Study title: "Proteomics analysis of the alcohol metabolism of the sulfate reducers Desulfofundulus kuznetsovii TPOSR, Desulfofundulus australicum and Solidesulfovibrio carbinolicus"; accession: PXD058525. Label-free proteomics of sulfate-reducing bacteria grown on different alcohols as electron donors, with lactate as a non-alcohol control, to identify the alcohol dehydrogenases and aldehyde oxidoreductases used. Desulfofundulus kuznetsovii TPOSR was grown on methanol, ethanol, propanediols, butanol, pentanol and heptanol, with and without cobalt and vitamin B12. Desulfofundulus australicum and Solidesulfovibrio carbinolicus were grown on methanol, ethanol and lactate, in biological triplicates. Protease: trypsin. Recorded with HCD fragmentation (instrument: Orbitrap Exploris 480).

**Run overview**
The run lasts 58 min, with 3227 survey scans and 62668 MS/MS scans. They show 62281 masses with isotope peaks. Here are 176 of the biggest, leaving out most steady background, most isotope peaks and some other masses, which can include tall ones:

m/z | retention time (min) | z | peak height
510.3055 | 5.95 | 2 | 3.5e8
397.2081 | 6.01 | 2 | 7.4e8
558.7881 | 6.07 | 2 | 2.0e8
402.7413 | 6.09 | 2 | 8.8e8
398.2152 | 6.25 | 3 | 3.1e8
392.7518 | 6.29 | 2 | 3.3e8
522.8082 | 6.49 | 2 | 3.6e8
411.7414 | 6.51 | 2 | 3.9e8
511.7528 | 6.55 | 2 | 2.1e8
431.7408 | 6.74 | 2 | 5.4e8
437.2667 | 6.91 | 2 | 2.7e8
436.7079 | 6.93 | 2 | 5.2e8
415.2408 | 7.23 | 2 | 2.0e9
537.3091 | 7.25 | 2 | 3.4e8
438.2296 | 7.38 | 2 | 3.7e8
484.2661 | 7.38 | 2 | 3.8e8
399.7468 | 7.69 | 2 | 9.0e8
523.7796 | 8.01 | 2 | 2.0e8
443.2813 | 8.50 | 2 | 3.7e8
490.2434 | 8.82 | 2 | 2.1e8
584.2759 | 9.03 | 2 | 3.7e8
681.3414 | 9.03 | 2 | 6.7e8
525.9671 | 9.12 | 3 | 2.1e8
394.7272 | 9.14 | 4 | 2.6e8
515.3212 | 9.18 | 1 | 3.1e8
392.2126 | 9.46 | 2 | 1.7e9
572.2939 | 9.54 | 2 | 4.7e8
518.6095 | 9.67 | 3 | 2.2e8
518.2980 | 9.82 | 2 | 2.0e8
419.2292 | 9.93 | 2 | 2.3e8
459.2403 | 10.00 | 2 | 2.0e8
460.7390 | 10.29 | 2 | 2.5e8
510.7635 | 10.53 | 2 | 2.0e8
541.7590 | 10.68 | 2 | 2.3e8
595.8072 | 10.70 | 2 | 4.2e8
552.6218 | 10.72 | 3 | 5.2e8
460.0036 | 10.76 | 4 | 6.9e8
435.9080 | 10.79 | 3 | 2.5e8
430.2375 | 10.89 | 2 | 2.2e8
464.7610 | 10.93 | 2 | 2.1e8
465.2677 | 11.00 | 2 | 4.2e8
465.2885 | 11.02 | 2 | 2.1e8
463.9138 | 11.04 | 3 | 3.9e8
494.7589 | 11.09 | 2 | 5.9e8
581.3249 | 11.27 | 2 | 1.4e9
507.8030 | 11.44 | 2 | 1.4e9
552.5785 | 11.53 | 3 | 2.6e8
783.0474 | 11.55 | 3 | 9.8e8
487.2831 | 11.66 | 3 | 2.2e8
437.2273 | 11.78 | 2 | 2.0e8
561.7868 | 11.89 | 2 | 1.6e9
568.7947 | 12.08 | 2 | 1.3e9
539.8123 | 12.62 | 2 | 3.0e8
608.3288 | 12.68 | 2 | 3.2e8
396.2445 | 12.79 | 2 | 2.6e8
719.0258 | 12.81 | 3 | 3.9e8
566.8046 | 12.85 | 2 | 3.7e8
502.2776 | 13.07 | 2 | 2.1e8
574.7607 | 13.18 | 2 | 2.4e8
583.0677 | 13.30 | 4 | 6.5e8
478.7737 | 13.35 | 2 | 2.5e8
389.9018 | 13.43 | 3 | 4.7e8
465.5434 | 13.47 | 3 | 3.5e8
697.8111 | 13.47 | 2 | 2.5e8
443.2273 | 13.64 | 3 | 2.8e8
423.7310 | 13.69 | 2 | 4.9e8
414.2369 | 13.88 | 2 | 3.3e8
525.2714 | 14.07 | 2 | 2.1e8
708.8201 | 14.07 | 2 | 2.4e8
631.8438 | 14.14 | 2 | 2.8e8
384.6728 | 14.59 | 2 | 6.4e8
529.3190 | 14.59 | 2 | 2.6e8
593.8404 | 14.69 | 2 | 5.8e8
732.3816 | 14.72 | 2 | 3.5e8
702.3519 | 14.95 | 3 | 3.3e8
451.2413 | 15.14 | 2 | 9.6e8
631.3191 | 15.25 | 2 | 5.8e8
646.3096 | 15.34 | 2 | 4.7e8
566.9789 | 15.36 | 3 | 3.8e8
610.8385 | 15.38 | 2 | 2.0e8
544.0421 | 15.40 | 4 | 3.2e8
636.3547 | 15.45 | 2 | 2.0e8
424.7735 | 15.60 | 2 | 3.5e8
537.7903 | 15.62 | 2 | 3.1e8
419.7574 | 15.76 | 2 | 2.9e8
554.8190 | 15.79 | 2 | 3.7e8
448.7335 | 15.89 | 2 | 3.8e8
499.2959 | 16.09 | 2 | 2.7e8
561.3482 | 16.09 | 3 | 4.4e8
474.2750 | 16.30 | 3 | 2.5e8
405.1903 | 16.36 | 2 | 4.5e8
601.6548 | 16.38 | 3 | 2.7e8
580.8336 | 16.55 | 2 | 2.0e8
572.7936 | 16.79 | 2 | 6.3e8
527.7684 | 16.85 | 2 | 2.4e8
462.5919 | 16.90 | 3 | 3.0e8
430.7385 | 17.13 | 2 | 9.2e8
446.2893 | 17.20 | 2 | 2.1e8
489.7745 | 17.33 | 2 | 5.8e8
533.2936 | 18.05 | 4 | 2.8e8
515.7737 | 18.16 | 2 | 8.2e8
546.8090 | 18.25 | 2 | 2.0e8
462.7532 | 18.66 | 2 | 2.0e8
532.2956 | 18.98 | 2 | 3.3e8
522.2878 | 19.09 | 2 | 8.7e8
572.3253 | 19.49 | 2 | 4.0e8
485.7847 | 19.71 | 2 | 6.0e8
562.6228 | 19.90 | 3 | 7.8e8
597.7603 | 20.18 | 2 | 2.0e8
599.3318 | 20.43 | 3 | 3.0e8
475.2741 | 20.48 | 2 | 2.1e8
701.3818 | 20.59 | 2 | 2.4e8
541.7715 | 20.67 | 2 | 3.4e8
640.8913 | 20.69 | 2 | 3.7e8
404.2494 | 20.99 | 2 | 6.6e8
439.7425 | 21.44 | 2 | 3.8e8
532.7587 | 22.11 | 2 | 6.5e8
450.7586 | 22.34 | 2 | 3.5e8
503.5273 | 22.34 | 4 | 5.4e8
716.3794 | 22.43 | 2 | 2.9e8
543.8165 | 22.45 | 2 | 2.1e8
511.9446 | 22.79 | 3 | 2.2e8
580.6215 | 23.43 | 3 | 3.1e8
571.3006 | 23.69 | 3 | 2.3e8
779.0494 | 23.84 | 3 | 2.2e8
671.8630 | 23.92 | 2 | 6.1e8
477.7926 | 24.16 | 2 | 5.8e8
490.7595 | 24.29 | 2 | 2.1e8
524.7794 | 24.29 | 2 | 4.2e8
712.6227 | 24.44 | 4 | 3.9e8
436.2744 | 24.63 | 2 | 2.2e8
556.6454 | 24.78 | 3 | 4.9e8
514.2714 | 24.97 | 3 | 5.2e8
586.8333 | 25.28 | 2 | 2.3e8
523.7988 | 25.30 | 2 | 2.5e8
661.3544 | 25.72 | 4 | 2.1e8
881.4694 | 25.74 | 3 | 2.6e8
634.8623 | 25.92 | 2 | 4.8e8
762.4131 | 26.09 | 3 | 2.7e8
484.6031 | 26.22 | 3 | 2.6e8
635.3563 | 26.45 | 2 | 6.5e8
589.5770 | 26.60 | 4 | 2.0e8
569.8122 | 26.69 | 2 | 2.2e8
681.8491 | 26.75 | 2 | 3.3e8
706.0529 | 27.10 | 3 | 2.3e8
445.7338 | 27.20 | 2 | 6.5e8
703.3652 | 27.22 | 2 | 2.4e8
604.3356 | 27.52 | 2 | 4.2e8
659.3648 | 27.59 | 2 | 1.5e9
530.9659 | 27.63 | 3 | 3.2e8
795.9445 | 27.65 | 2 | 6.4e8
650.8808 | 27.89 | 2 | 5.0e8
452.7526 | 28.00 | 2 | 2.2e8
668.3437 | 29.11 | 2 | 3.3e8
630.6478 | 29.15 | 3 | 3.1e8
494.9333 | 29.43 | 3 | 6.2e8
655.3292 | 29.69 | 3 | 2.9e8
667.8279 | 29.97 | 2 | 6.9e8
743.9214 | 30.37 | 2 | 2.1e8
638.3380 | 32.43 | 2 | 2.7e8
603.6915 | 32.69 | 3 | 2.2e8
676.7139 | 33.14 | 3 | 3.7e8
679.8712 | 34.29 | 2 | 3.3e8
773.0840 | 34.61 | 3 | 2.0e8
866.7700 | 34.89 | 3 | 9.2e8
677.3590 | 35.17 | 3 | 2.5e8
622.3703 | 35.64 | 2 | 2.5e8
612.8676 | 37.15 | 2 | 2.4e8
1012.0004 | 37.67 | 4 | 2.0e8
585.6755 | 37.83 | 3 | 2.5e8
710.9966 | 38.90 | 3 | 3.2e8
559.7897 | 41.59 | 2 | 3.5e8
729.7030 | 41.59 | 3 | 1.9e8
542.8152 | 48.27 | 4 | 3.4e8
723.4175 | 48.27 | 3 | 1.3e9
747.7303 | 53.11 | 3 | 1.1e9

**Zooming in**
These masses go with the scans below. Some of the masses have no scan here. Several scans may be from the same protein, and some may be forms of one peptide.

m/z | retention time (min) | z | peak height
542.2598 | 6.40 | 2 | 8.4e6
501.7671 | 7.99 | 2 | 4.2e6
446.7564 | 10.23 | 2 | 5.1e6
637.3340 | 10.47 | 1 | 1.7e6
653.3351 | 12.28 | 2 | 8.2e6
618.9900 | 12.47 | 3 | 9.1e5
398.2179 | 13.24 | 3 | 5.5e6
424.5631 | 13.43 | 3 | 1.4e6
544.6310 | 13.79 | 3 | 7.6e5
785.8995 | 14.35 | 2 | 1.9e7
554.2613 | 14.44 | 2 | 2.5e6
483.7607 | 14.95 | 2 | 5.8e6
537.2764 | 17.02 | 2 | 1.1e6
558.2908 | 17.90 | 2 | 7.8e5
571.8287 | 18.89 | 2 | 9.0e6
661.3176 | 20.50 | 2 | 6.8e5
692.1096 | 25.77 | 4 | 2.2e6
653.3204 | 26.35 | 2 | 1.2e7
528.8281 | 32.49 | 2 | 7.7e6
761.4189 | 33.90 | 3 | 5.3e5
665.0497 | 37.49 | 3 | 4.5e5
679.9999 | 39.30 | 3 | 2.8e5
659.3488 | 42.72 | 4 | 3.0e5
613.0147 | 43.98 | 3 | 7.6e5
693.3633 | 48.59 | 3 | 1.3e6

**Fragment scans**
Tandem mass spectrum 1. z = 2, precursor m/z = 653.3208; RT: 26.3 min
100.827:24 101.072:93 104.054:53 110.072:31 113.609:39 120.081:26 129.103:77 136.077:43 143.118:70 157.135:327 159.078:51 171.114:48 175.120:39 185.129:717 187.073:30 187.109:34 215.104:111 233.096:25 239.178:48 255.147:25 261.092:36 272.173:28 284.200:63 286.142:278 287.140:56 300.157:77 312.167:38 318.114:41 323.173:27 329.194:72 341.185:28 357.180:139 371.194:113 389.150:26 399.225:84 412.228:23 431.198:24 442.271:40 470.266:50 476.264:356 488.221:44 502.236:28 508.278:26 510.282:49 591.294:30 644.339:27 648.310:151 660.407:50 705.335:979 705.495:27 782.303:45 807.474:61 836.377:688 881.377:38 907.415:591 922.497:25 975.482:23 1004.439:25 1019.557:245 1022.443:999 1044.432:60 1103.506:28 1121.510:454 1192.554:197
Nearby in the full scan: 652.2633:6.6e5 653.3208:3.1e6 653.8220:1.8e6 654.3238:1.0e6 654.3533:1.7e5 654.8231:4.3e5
Assignment: IAVDAMGGDFGPR - 99%
Annotated peaks:
m/z 175.120: y1+
m/z 272.173: y2+
m/z 329.194: y3+
m/z 476.264: y4+
m/z 591.294: y5+
m/z 648.310: y6+
m/z 705.335: y7+
m/z 836.377: y8+
m/z 907.415: y9+
m/z 1022.443: y10+
m/z 1121.510: y11+
m/z 1192.554: y12+
m/z 185.129: b2+
m/z 284.200: b3+
m/z 399.225: b4+
m/z 470.266: b5+
m/z 255.147: y2-NH3+
m/z 312.167: y3-NH3+
m/z 1004.439: y10-H2O+
m/z 1103.506: y11-H2O+
m/z 157.135: a2+
m/z 442.271: a5+
m/z 143.118: int. AV-CO
m/z 159.078: int. DA-CO
m/z 171.114: int. AV
m/z 187.073: int. DA
m/z 187.109: int. VD-CO
m/z 215.104: int. VD
m/z 286.142: int. AVD
m/z 318.114: int. DAM
m/z 357.180: int. AVDA
m/z 104.054: M immonium
m/z 120.081: F immonium

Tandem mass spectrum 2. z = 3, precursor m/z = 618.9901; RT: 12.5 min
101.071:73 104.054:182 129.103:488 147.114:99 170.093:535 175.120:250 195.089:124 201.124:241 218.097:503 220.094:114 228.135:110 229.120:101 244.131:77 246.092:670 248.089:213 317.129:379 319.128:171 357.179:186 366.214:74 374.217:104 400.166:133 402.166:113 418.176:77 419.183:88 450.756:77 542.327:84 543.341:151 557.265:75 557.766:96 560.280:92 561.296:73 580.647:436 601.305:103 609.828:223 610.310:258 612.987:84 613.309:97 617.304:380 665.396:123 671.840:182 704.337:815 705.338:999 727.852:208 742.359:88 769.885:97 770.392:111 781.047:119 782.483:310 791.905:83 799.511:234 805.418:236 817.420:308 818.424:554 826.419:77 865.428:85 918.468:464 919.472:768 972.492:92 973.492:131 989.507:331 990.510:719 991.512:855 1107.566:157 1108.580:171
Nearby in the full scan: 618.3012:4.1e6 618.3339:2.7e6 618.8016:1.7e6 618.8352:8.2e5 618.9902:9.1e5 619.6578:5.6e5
Assignment: DLAGRPSEEQAELRQR - 90%
Annotated peaks:
m/z 175.120: y1+
m/z 450.756: y7++
m/z 671.840: y11++
m/z 580.647: y15+++
m/z 229.120: b2+
m/z 357.179: b4+
m/z 769.885: y13-NH3++
m/z 201.124: a2+
m/z 612.987: p-H2O+++
m/z 613.309: p-NH3+++
m/z 101.071: Q immonium
m/z 770.392: y13-NH3++ iso1
Probably mixed in: NMATLSGGEAQR/2 at m/z 617.80, with b2+ 246.092, b3+ 317.129, y3+ 374.217, b4+ 418.176, y5+ 560.280, y6+ 617.304, y7+ 704.337, y8+ 817.420, y9+ 918.468, y10+ 989.507

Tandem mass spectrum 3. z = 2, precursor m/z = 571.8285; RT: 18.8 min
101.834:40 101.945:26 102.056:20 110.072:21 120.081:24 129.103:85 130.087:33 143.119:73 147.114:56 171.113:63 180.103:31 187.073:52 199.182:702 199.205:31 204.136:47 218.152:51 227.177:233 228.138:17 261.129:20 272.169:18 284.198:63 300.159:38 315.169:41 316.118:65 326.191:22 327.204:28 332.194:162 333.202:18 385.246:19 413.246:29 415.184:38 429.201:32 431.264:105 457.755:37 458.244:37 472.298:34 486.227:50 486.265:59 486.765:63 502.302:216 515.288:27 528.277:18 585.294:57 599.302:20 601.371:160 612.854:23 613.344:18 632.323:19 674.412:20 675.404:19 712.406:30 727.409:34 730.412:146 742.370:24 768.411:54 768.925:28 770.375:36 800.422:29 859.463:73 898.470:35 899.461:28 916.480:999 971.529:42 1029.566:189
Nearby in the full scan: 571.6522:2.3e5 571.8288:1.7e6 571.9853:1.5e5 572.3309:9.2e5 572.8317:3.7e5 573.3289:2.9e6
Assignment: ILGEEVAVNAK - 99%
Annotated peaks:
m/z 147.114: y1+
m/z 218.152: y2+
m/z 332.194: y3+
m/z 431.264: y4+
m/z 502.302: y5+
m/z 601.371: y6+
m/z 730.412: y7+
m/z 859.463: y8+
m/z 916.480: y9+
m/z 1029.566: y10+
m/z 515.288: y10++
m/z 227.177: b2+
m/z 284.198: b3+
m/z 413.246: b4+
m/z 129.103: y1-H2O+
m/z 130.087: y1-NH3+
m/z 315.169: y3-NH3+
m/z 712.406: y7-H2O+
m/z 898.470: y9-H2O+
m/z 899.461: y9-NH3+
m/z 199.182: a2+
m/z 385.246: a4+
m/z 143.119: int. LG-CO
m/z 171.113: int. LG
m/z 187.073: int. GE
m/z 300.159: int. LGE
m/z 316.118: int. GEE
m/z 415.184: int. GEEV
m/z 429.201: int. LGEE
m/z 102.056: E immonium

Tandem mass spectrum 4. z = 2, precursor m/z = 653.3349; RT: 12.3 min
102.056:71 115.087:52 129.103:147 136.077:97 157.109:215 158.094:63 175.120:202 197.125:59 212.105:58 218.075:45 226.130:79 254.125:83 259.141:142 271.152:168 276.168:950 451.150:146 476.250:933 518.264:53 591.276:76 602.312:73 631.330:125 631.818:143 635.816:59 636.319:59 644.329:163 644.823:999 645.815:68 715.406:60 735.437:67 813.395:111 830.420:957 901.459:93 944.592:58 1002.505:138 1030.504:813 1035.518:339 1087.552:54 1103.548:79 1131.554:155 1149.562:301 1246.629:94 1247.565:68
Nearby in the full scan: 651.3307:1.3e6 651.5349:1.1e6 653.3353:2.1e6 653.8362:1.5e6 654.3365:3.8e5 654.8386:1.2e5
Assignment: RNPAYLDAETR - 99%
Annotated peaks:
m/z 175.120: y1+
m/z 276.168: y2+
m/z 476.250: y4+
m/z 591.276: y5+
m/z 1035.518: y9+
m/z 518.264: y9++
m/z 1149.562: y10+
m/z 271.152: b2+
m/z 602.312: b5+
m/z 830.420: b7+
m/z 901.459: b8+
m/z 1030.504: b9+
m/z 1131.554: b10+
m/z 157.109: y1-H2O+
m/z 158.094: y1-NH3+
m/z 259.141: y2-NH3+
m/z 254.125: b2-NH3+
m/z 813.395: b7-NH3+
m/z 1002.505: a9+
m/z 644.329: p-H2O++
m/z 644.823: p-NH3++
m/z 212.105: int. NP
m/z 102.056: E immonium
m/z 136.077: Y immonium

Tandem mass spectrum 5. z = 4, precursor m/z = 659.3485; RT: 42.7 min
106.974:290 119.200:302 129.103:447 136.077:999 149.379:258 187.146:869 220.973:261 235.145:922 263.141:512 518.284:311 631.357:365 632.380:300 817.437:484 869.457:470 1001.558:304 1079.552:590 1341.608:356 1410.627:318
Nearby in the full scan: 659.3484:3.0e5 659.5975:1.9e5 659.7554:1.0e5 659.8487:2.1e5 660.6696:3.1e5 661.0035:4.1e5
Assignment: VYTIGGFSSHAGQSQILAWLSHFK - 60% or anything else - 40%
Annotated peaks:
m/z 631.357: y5+
m/z 817.437: y6+
m/z 1001.558: y8+
m/z 1079.552: y20++
m/z 263.141: b2+
m/z 129.103: y1-H2O+
m/z 235.145: a2+
m/z 136.077: Y immonium

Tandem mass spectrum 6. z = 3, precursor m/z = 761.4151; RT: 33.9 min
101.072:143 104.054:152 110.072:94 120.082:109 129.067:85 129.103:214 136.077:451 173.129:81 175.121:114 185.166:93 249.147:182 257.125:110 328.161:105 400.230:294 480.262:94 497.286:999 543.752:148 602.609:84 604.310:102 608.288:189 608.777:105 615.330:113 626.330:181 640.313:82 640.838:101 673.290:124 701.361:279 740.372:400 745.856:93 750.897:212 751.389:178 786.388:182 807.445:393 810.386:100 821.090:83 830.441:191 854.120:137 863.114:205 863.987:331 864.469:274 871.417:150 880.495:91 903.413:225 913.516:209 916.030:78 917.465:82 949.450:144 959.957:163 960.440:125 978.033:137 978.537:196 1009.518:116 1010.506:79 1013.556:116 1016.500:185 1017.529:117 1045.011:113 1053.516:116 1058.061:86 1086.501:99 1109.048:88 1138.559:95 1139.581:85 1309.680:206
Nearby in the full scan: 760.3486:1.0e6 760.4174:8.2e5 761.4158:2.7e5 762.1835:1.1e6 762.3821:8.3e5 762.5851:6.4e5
Assignment: AGQAEVILVGDQDAIAAELSRR - 90%
Annotated peaks:
m/z 175.121: y1+
m/z 615.330: y11++
m/z 701.361: y13++
m/z 750.897: y14++
m/z 807.445: y15++
m/z 863.987: y16++
m/z 913.516: y17++
m/z 978.033: y18++
m/z 1013.556: y19++
m/z 129.067: b2+
m/z 257.125: b3+
m/z 328.161: b4+
m/z 864.469: b9-NH3+
m/z 101.072: a2+
m/z 978.537: y18++ iso1

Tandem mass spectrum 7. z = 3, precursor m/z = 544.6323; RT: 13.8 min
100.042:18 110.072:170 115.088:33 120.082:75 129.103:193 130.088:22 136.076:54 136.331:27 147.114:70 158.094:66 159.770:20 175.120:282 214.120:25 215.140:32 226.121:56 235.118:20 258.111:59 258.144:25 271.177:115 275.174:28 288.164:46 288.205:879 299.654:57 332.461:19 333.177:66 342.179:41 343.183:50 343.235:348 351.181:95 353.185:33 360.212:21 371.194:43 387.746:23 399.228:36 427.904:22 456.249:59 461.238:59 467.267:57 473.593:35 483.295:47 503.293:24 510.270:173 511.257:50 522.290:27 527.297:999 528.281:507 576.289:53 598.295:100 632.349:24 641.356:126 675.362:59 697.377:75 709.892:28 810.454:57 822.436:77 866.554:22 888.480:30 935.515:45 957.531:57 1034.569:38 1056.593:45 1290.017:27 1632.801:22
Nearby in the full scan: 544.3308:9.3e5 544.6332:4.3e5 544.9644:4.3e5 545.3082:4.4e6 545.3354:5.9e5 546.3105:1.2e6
Assignment: VNHPQVFLVHGEQK - 99%
Annotated peaks:
m/z 147.114: y1+
m/z 275.174: y2+
m/z 461.238: y4+
m/z 598.295: y5+
m/z 299.654: y5++
m/z 697.377: y6+
m/z 810.454: y7+
m/z 957.531: y8+
m/z 1056.593: y9+
m/z 641.356: y11++
m/z 427.904: y11+++
m/z 709.892: y12++
m/z 473.593: y12+++
m/z 214.120: b2+
m/z 351.181: b3+
m/z 576.289: b5+
m/z 675.362: b6+
m/z 822.436: b7+
m/z 935.515: b8+
m/z 129.103: y1-H2O+
m/z 130.088: y1-NH3+
m/z 258.144: y2-NH3+
m/z 632.349: y11-H2O++
m/z 110.072: H immonium
m/z 120.082: F immonium

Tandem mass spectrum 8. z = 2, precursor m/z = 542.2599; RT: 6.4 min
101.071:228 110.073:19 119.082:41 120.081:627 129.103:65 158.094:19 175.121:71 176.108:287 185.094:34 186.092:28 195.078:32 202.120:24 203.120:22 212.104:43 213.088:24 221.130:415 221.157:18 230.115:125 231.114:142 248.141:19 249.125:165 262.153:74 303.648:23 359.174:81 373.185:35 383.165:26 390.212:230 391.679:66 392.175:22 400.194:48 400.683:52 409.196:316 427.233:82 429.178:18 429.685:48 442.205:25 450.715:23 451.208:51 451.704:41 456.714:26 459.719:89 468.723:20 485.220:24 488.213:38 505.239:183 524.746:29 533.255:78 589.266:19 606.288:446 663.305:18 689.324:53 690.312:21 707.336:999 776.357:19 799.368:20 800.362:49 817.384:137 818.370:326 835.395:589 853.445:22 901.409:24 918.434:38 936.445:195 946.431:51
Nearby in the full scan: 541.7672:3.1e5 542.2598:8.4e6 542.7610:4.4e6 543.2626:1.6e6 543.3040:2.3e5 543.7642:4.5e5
Assignment: FTQTTDQSR - 99%
Annotated peaks:
m/z 175.121: y1+
m/z 262.153: y2+
m/z 390.212: y3+
m/z 505.239: y4+
m/z 606.288: y5+
m/z 303.648: y5++
m/z 707.336: y6+
m/z 835.395: y7+
m/z 936.445: y8+
m/z 468.723: y8++
m/z 249.125: b2+
m/z 158.094: y1-NH3+
m/z 373.185: y3-NH3+
m/z 488.213: y4-NH3+
m/z 589.266: y5-NH3+
m/z 689.324: y6-H2O+
m/z 690.312: y6-NH3+
m/z 817.384: y7-H2O+
m/z 818.370: y7-NH3+
m/z 409.196: y7-H2O++
m/z 918.434: y8-H2O+
m/z 459.719: y8-H2O++
m/z 231.114: b2-H2O+
m/z 359.174: b3-H2O+
m/z 221.130: a2+
m/z 533.255: p-H2O++
m/z 202.120: int. TQ-CO
m/z 212.104: int. TQ-H2O
m/z 230.115: int. TQ
m/z 101.071: Q immonium
m/z 120.081: F immonium

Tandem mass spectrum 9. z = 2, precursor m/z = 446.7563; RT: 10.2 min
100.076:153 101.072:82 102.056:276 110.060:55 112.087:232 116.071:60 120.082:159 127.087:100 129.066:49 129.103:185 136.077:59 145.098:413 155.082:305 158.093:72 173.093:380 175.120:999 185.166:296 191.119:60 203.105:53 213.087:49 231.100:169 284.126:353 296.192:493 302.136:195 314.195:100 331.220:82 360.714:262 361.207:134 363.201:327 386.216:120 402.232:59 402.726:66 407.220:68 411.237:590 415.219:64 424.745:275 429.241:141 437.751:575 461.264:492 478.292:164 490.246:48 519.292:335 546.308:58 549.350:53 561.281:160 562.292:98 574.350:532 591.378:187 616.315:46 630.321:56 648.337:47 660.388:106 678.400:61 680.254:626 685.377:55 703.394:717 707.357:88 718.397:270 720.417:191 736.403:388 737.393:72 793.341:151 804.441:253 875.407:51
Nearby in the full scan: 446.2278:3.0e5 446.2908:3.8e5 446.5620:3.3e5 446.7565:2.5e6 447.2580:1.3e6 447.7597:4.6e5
Assignment: ATEIFRR - 99%
Annotated peaks:
m/z 175.120: y1+
m/z 331.220: y2+
m/z 478.292: y3+
m/z 591.378: y4+
m/z 296.192: y4++
m/z 720.417: y5+
m/z 360.714: y5++
m/z 411.237: y6++
m/z 173.093: b2+
m/z 302.136: b3+
m/z 415.219: b4+
m/z 562.292: b5+
m/z 718.397: b6+
m/z 158.093: y1-NH3+
m/z 314.195: y2-NH3+
m/z 461.264: y3-NH3+
m/z 574.350: y4-NH3+
m/z 703.394: y5-NH3+
m/z 804.441: y6-NH3+
m/z 402.232: y6-H2O++
m/z 402.726: y6-NH3++
m/z 155.082: b2-H2O+
m/z 284.126: b3-H2O+
m/z 145.098: a2+
m/z 437.751: p-H2O++
m/z 203.105: int. TE-CO
m/z 213.087: int. TE-H2O
m/z 231.100: int. TE
m/z 546.308: int. EIFR
m/z 102.056: E immonium
m/z 112.087: R-NH3 immonium
m/z 120.082: F immonium

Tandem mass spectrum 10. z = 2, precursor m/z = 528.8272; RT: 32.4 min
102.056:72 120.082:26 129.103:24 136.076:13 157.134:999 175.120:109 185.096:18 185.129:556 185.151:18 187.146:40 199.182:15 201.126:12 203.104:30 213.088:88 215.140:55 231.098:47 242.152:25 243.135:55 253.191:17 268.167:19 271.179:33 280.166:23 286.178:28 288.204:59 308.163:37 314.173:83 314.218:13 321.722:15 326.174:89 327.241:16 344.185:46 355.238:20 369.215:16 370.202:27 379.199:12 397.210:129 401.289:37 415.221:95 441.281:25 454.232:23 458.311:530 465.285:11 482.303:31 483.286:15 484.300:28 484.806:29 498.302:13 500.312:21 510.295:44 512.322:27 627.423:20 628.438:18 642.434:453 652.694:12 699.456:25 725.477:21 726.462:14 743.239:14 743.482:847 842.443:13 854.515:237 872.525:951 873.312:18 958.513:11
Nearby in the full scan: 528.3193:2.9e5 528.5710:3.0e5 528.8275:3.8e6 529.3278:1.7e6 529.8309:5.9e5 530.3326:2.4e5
Assignment: ALETLAGLIR - 99%
Annotated peaks:
m/z 175.120: y1+
m/z 288.204: y2+
m/z 401.289: y3+
m/z 458.311: y4+
m/z 642.434: y6+
m/z 321.722: y6++
m/z 743.482: y7+
m/z 872.525: y8+
m/z 185.129: b2+
m/z 314.173: b3+
m/z 415.221: b4+
m/z 271.179: y2-NH3+
m/z 441.281: y4-NH3+
m/z 512.322: y5-NH3+
m/z 725.477: y7-H2O+
m/z 726.462: y7-NH3+
m/z 854.515: y8-H2O+
m/z 484.300: y9-H2O++
m/z 397.210: b4-H2O+
m/z 510.295: b5-H2O+
m/z 157.134: a2+
m/z 286.178: a3+
m/z 187.146: int. TL-CO
m/z 203.104: int. ET-CO
m/z 213.088: int. ET-H2O
m/z 215.140: int. TL
m/z 231.098: int. ET
m/z 242.152: int. LAG
m/z 243.135: int. LE
m/z 326.174: int. LET-H2O
m/z 344.185: int. LET
m/z 355.238: int. LAGL
m/z 102.056: E immonium
m/z 484.806: y9-H2O++ iso1

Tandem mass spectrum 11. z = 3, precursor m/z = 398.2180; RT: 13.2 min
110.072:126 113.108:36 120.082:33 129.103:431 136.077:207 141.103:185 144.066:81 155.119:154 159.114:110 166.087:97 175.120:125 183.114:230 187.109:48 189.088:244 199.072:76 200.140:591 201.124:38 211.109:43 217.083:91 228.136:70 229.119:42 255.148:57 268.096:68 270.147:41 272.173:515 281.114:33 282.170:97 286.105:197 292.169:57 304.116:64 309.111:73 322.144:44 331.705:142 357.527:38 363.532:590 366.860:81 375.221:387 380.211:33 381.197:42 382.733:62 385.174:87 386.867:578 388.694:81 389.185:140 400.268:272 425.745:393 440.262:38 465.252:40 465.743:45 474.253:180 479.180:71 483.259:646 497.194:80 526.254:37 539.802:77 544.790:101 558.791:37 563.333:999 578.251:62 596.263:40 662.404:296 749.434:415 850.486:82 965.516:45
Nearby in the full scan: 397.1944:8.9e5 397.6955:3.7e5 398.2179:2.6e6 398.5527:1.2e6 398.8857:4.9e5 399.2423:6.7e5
Assignment: NLDTSVYKPR - 99%
Annotated peaks:
m/z 175.120: y1+
m/z 272.173: y2+
m/z 400.268: y3+
m/z 563.333: y4+
m/z 282.170: y4++
m/z 662.404: y5+
m/z 331.705: y5++
m/z 749.434: y6+
m/z 375.221: y6++
m/z 850.486: y7+
m/z 425.745: y7++
m/z 965.516: y8+
m/z 483.259: y8++
m/z 539.802: y9++
m/z 228.136: b2+
m/z 255.148: y2-NH3+
m/z 474.253: y8-H2O++
m/z 211.109: b2-NH3+
m/z 200.140: a2+
m/z 159.114: int. SV-CO
m/z 187.109: int. SV
m/z 189.088: int. TS
m/z 199.072: int. DT-H2O
m/z 201.124: int. LD-CO
m/z 217.083: int. DT
m/z 229.119: int. LD
m/z 286.105: int. DTS-H2O
m/z 292.169: int. YK
m/z 304.116: int. DTS
m/z 136.077: Y immonium

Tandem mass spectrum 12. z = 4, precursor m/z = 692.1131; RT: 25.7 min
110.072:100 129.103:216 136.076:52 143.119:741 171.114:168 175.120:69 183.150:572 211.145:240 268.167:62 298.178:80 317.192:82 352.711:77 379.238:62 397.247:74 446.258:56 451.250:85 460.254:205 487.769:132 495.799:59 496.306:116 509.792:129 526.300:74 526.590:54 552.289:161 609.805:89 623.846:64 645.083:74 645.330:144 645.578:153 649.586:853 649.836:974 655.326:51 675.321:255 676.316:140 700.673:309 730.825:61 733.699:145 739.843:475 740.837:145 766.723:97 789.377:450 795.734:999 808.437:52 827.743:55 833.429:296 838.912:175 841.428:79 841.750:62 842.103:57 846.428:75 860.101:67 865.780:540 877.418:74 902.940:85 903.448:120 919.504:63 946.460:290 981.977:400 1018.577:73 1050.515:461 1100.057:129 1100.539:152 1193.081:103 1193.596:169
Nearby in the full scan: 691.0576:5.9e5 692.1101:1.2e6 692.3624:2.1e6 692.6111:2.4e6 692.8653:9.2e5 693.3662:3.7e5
Assignment: GLPISVVHASQVVEMDEKPSEAMRR - 99%
Annotated peaks:
m/z 175.120: y1+
m/z 846.428: y7+
m/z 487.769: y8++
m/z 552.289: y9++
m/z 609.805: y10++
m/z 675.321: y11++
m/z 739.843: y12++
m/z 789.377: y13++
m/z 526.590: y13+++
m/z 838.912: y14++
m/z 902.940: y15++
m/z 946.460: y16++
m/z 981.977: y17++
m/z 1050.515: y18++
m/z 700.673: y18+++
m/z 1100.057: y19++
m/z 733.699: y19+++
m/z 766.723: y20+++
m/z 1193.081: y21++
m/z 795.734: y21+++
m/z 833.429: y22+++
m/z 865.780: y23+++
m/z 649.586: y23++++
m/z 171.114: b2+
m/z 268.167: b3+
m/z 143.119: a2+
m/z 183.150: int. LP-CO
m/z 211.145: int. LP
m/z 298.178: int. PIS
m/z 397.247: int. PISV
m/z 110.072: H immonium
m/z 649.836: y23++++ iso1
m/z 903.448: y15++ iso1

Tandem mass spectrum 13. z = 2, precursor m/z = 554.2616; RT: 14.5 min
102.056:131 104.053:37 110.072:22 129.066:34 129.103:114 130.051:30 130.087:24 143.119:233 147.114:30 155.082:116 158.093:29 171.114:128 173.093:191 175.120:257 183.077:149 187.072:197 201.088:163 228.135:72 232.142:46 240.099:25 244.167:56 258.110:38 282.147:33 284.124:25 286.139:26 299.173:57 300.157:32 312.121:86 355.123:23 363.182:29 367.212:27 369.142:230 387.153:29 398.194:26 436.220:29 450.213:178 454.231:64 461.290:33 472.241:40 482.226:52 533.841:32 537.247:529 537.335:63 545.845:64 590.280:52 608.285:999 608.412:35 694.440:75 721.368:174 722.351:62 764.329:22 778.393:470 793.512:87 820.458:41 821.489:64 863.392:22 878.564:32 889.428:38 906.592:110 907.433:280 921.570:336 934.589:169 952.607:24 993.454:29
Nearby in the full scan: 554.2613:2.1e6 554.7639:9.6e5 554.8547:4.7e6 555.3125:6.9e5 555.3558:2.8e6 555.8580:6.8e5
Assignment: EAEGLASSMGR - 99%
Annotated peaks:
m/z 175.120: y1+
m/z 232.142: y2+
m/z 363.182: y3+
m/z 450.213: y4+
m/z 537.247: y5+
m/z 608.285: y6+
m/z 721.368: y7+
m/z 778.393: y8+
m/z 907.433: y9+
m/z 201.088: b2+
m/z 387.153: b4+
m/z 158.093: y1-NH3+
m/z 590.280: y6-H2O+
m/z 889.428: y9-H2O+
m/z 183.077: b2-H2O+
m/z 312.121: b3-H2O+
m/z 369.142: b4-H2O+
m/z 482.226: b5-H2O+
m/z 102.056: a1+
m/z 173.093: a2+
m/z 143.119: int. GL-CO
m/z 171.114: int. GL
m/z 187.072: int. EG
m/z 240.099: int. AEG-H2O
m/z 258.110: int. AEG
m/z 282.147: int. EGL-H2O
m/z 300.157: int. EGL
m/z 104.053: M immonium

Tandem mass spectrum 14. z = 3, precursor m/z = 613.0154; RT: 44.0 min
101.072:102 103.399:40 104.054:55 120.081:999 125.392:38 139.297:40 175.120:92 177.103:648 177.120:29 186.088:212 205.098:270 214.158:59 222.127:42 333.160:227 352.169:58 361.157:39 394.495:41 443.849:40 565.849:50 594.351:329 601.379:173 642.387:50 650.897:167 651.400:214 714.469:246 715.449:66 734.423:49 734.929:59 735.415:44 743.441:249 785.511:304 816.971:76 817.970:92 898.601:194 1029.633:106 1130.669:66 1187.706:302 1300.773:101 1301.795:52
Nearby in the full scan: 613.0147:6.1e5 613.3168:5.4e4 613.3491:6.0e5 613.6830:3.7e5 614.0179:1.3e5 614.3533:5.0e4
Assignment: GFFGQIGTMLALNALKR - 99%
Annotated peaks:
m/z 175.120: y1+
m/z 601.379: y5+
m/z 714.469: y6+
m/z 785.511: y7+
m/z 898.601: y8+
m/z 1029.633: y9+
m/z 1130.669: y10+
m/z 565.849: y10++
m/z 1187.706: y11+
m/z 594.351: y11++
m/z 1300.773: y12+
m/z 650.897: y12++
m/z 743.441: y14++
m/z 816.971: y15++
m/z 205.098: b2+
m/z 352.169: b3+
m/z 642.387: y12-NH3++
m/z 734.423: y14-H2O++
m/z 734.929: y14-NH3++
m/z 177.103: a2+
m/z 186.088: int. GQ
m/z 333.160: int. FGQ
m/z 101.072: Q immonium
m/z 104.054: M immonium
m/z 120.081: F immonium
m/z 651.400: y12++ iso1

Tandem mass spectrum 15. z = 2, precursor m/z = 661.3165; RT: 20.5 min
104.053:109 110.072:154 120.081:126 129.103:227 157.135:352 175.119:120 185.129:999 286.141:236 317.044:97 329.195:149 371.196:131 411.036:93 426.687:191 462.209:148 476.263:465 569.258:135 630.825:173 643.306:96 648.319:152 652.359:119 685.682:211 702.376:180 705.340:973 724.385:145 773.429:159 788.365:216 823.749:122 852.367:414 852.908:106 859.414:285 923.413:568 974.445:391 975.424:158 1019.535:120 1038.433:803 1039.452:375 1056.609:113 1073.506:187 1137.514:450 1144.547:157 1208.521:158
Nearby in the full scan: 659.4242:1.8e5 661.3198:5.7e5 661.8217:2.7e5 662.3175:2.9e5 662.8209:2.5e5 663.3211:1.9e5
Relative to scan 1, the neutral mass is about 15.99 Da heavier. Recurring here: scan 1's b2+, y1+, y3+, y4+, y6+ and y7+. Moved by the same mass: scan 1's y8+ to 852.367, y9+ to 923.413, y10+ to 1038.433, y11+ to 1137.514, y12+ to 1208.521.
Assignment: IAVDAM(ox)GGDFGPR - 99%
Annotated peaks:
m/z 175.119: y1+
m/z 329.195: y3+
m/z 476.263: y4+
m/z 648.319: y6+
m/z 705.340: y7+
m/z 852.367: y8+
m/z 426.687: y8++
m/z 923.413: y9+
m/z 462.209: y9++
m/z 1038.433: y10+
m/z 1137.514: y11+
m/z 569.258: y11++
m/z 1208.521: y12+
m/z 185.129: b2+
m/z 859.414: y9-CH4SO+
m/z 1073.506: y11-CH4SO+
m/z 1144.547: y12-CH4SO+
m/z 975.424: b10-H2O+
m/z 157.135: a2+
m/z 286.141: int. AVD
m/z 104.053: M immonium
m/z 120.081: F immonium

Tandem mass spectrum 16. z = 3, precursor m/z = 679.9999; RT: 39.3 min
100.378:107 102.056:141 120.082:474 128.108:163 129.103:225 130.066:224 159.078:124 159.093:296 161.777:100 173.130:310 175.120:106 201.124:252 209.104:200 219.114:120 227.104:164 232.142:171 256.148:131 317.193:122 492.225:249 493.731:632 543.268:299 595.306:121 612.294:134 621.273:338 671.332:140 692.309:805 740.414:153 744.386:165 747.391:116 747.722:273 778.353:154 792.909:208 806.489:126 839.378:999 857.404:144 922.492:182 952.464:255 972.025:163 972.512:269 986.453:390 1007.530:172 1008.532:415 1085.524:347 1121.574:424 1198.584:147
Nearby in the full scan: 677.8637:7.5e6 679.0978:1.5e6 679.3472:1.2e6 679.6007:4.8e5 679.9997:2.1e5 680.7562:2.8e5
Assignment: AHPHIDWEVLFAEMEGR at M+1 - 99%
Annotated peaks:
m/z 175.120: y1+
m/z 232.142: y2+
m/z 492.225: y4+
m/z 621.273: y5+
m/z 692.309: y6+
m/z 839.378: y7+
m/z 952.464: y8+
m/z 209.104: b2+
m/z 671.332: b6+
m/z 857.404: b7+
m/z 986.453: b8+
m/z 493.731: b8++
m/z 1085.524: b9+
m/z 543.268: b9++
m/z 219.114: int. FA
m/z 778.353: int. PHIDWE
m/z 102.056: E immonium
m/z 120.082: F immonium
m/z 159.093: W immonium

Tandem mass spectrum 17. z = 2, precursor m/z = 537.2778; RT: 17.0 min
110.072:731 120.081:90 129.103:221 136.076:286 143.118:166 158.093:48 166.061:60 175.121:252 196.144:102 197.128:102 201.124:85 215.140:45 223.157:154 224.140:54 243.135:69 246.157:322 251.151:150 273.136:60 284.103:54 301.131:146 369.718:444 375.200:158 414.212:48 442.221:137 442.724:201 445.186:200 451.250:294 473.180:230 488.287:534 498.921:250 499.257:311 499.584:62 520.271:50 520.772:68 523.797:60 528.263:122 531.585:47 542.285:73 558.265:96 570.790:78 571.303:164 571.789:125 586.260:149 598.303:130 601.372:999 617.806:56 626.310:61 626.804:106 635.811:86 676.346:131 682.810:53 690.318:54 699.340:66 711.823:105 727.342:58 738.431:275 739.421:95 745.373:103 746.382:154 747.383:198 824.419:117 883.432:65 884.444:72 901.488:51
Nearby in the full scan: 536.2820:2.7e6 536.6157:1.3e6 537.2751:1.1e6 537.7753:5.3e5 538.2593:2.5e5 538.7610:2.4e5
Assignment: GDYHLLEAR - 99%
Annotated peaks:
m/z 175.121: y1+
m/z 246.157: y2+
m/z 375.200: y3+
m/z 488.287: y4+
m/z 601.372: y5+
m/z 738.431: y6+
m/z 369.718: y6++
m/z 901.488: y7+
m/z 451.250: y7++
m/z 473.180: b4+
m/z 586.260: b5+
m/z 699.340: b6+
m/z 158.093: y1-NH3+
m/z 445.186: a4+
m/z 528.263: p-H2O++
m/z 215.140: int. LE-CO
m/z 223.157: int. HL-CO
m/z 243.135: int. LE
m/z 251.151: int. HL
m/z 273.136: int. YH-CO
m/z 301.131: int. YH
m/z 414.212: int. YHL
m/z 110.072: H immonium
m/z 136.076: Y immonium

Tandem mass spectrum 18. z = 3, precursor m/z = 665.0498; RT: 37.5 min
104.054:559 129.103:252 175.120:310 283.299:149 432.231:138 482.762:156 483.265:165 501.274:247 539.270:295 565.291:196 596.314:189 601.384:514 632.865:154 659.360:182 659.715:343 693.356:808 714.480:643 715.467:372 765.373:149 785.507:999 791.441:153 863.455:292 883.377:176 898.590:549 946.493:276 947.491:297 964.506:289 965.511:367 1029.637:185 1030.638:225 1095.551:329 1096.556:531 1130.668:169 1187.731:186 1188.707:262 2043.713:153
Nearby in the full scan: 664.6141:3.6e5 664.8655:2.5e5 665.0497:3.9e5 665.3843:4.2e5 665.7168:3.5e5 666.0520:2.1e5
Compared with scan 14, the neutral mass is about 156.10 Da heavier. Shared peaks include scan 14's y1+, y5+, y6+, y7+, y8+, y9+ and y10+.
Assignment: RGFFGQIGTMLALNALKR - 90%
Annotated peaks:
m/z 175.120: y1+
m/z 601.384: y5+
m/z 714.480: y6+
m/z 785.507: y7+
m/z 898.590: y8+
m/z 1029.637: y9+
m/z 1130.668: y10+
m/z 565.291: b5+
m/z 693.356: b6+
m/z 863.455: b8+
m/z 432.231: b8++
m/z 964.506: b9+
m/z 482.762: b9++
m/z 1095.551: b10+
m/z 946.493: b9-H2O+
m/z 947.491: b9-NH3+
m/z 539.270: b10-H2O++
m/z 596.314: b11-NH3++
m/z 659.360: p-NH3+++
m/z 104.054: M immonium
m/z 483.265: b9++ iso1
m/z 1030.638: y9+ iso1

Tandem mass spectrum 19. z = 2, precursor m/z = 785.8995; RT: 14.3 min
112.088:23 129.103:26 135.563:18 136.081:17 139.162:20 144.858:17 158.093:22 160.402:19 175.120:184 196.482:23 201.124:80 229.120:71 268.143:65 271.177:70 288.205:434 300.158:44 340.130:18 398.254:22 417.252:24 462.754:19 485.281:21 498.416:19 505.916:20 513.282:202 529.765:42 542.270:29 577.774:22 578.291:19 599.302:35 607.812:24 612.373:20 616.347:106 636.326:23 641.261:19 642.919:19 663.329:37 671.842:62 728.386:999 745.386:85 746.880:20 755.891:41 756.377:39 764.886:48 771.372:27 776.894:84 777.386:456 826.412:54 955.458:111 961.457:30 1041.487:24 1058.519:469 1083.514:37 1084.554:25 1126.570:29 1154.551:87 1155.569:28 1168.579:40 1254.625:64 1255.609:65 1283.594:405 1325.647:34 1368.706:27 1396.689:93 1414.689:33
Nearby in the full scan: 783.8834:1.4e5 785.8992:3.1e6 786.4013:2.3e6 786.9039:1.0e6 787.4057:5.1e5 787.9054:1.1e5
Against scan 2, the neutral mass is about 284.16 Da lighter. The peaks in common include scan 2's b2+ and y1+. Shifted by that mass, divided by the ion's charge: that scan's y11++ to 529.765 (y9++ here).
Assignment: DLAGRPSEEQAELR - 99%
Annotated peaks:
m/z 175.120: y1+
m/z 288.205: y2+
m/z 417.252: y3+
m/z 616.347: y5+
m/z 745.386: y6+
m/z 961.457: y8+
m/z 1058.519: y9+
m/z 529.765: y9++
m/z 607.812: y10++
m/z 636.326: y11++
m/z 671.842: y12++
m/z 728.386: y13++
m/z 229.120: b2+
m/z 300.158: b3+
m/z 513.282: b5+
m/z 826.412: b8+
m/z 955.458: b9+
m/z 1083.514: b10+
m/z 1154.551: b11+
m/z 577.774: b11++
m/z 1283.594: b12+
m/z 1396.689: b13+
m/z 158.093: y1-NH3+
m/z 271.177: y2-NH3+
m/z 1041.487: y9-NH3+
m/z 599.302: y10-NH3++
m/z 1254.625: y11-NH3+
m/z 1325.647: y12-NH3+
m/z 663.329: y12-NH3++
m/z 201.124: a2+
m/z 776.894: p-H2O++
m/z 777.386: p-NH3++
m/z 398.254: int. LAGR
m/z 112.088: R-NH3 immonium

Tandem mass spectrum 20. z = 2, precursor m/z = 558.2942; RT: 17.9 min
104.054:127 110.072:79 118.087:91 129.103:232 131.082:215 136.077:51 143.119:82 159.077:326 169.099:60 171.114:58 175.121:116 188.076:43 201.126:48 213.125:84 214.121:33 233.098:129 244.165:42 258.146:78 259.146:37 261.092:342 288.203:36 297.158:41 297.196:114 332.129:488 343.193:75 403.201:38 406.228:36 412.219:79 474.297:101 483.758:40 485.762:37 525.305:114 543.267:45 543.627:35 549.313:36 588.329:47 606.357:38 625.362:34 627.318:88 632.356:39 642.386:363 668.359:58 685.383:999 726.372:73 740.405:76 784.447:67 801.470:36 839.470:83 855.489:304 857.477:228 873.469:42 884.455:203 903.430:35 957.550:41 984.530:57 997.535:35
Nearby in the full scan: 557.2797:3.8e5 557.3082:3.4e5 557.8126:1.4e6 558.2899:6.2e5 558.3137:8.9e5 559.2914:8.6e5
Assignment: MEAVPYHLR - 90%
Annotated peaks:
m/z 175.121: y1+
m/z 288.203: y2+
m/z 588.329: y4+
m/z 685.383: y5+
m/z 343.193: y5++
m/z 784.447: y6+
m/z 855.489: y7+
m/z 984.530: y8+
m/z 261.092: b2+
m/z 332.129: b3+
m/z 668.359: y5-NH3+
m/z 483.758: y8-H2O++
m/z 233.098: a2+
m/z 143.119: int. AV-CO
m/z 171.114: int. AV
m/z 104.054: M immonium
m/z 110.072: H immonium
m/z 136.077: Y immonium

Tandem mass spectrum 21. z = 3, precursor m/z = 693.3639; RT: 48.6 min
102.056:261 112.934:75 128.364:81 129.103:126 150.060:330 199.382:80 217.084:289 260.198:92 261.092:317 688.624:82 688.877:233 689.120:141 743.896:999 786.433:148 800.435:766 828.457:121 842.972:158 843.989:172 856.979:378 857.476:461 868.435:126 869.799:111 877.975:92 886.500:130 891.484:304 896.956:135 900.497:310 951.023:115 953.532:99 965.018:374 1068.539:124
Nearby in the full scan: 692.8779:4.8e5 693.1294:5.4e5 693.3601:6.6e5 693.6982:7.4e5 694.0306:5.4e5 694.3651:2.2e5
Assignment: QRLTTLDREMLELLSEM - 90%
Annotated peaks:
m/z 150.060: y1+
m/z 828.457: b7+
m/z 743.896: b12++
m/z 800.435: b13++
m/z 856.979: b14++
m/z 900.497: b15++
m/z 965.018: b16++
m/z 261.092: y2-H2O+
m/z 891.484: b15-H2O++
m/z 217.084: int. SE
m/z 102.056: E immonium
m/z 857.476: b14++ iso1

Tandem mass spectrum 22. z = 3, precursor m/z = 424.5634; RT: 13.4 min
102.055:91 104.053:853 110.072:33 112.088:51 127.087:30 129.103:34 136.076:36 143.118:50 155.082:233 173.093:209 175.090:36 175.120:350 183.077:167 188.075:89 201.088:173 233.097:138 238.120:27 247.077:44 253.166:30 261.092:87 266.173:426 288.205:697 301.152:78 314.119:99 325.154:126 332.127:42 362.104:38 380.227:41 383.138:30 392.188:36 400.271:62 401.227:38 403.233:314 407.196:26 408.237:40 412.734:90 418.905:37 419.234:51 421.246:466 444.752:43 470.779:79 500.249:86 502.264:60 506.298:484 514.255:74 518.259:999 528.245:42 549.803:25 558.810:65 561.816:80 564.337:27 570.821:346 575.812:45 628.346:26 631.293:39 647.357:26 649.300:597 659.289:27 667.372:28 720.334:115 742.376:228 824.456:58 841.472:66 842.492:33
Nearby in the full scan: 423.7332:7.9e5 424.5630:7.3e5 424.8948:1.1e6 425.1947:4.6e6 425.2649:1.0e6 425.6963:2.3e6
Relative to scan 20, the neutral mass is about 156.09 Da heavier. The peaks in common include scan 20's b2+, b3+ and y1+. Shifted by that mass, divided by the ion's charge: that scan's y5++ to 421.246 (y6++ here).
Assignment: MEAVPYHLRR - 99%
Annotated peaks:
m/z 175.120: y1+
m/z 421.246: y6++
m/z 470.779: y7++
m/z 506.298: y8++
m/z 570.821: y9++
m/z 261.092: b2+
m/z 332.127: b3+
m/z 564.337: y4-NH3+
m/z 824.456: y6-NH3+
m/z 412.734: y6-NH3++
m/z 561.816: y9-H2O++
m/z 314.119: b3-H2O+
m/z 233.097: a2+
m/z 667.372: int. PYHLR
m/z 102.055: E immonium
m/z 104.053: M immonium
m/z 110.072: H immonium
m/z 112.088: R-NH3 immonium
m/z 136.076: Y immonium
Probably mixed in: EAMDDLR/2 at m/z 425.19, with b2+ 201.088, y2+ 288.205, y3+ 403.233, y4+ 518.259, y5+ 649.300, y6+ 720.334

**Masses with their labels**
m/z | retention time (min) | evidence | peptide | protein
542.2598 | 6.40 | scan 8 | FTQTTDQSR | MBL fold hydrolase (A0A4V0YQU5)
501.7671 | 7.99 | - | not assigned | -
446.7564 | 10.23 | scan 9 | ATEIFRR | MBL fold hydrolase (A0A4V0YQU5)
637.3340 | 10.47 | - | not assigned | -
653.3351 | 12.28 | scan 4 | RNPAYLDAETR | MBL fold hydrolase (A0A4V0YQU5)
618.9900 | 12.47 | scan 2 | DLAGRPSEEQAELRQR | MBL fold hydrolase (A0A4V0YQU5)
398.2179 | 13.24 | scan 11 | NLDTSVYKPR | MBL fold hydrolase (A0A4V0YQU5)
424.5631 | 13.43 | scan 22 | MEAVPYHLRR | Glycosyltransferase RgtA/B/C/D-like domain-containing protein (A0A4P6HNL8)
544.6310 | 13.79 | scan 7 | VNHPQVFLVHGEQK | MBL fold hydrolase (A0A4V0YQU5)
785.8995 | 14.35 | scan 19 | DLAGRPSEEQAELR | MBL fold hydrolase (A0A4V0YQU5)
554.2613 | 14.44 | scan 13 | EAEGLASSMGR | plsX
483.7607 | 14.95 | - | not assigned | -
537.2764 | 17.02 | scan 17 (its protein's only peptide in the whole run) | GDYHLLEAR | rsmG (rests on one peptide)
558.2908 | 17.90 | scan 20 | MEAVPYHLR | Glycosyltransferase RgtA/B/C/D-like domain-containing protein (A0A4P6HNL8)
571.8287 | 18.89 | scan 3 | ILGEEVAVNAK | MBL fold hydrolase (A0A4V0YQU5)
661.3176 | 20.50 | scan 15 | IAVDAM(ox)GGDFGPR | plsX
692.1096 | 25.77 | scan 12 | GLPISVVHASQVVEMDEKPSEAMRR | plsX
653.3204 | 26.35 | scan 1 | IAVDAMGGDFGPR | plsX
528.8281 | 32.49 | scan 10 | ALETLAGLIR | MBL fold hydrolase (A0A4V0YQU5)
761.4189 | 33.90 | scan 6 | AGQAEVILVGDQDAIAAELSRR | plsX
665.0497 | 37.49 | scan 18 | RGFFGQIGTMLALNALKR | plsX
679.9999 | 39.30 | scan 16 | AHPHIDWEVLFAEMEGR at M+1 | MBL fold hydrolase (A0A4V0YQU5)
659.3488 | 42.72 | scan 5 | VYTIGGFSSHAGQSQILAWLSHFK (uncertain) | MBL fold hydrolase (A0A4V0YQU5), if the peptide is right
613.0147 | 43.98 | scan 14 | GFFGQIGTMLALNALKR | plsX
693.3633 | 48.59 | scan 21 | QRLTTLDREMLELLSEM | MBL fold hydrolase (A0A4V0YQU5)

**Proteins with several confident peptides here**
- Scans 1, 6, 12, 13, 14, 15 and 18: 6 peptides of Phosphate acyltransferase (plsX, A0A4P6HY37, Solidesulfovibrio carbinolicus). These scans cover residues 8-20, 32-53, 57-81, 239-249 and 257-274 of its 349 residues.
- Scans 2, 3, 4, 7, 8, 9, 10, 11, 16, 19 and 21: 11 peptides of MBL fold hydrolase (C3Y92_09915, A0A4V0YQU5, Solidesulfovibrio carbinolicus). These scans cover residues 43-52, 285-301, 318-326, 388-398, 423-446, 479-495 and 505-535 of its 535 residues. Scan 5 may belong here too.
- Scans 20 and 22: 2 peptides of Glycosyltransferase RgtA/B/C/D-like domain-containing protein (C3Y92_10555, A0A4P6HNL8, Solidesulfovibrio carbinolicus). These scans cover residues 488-497 of its 772 residues.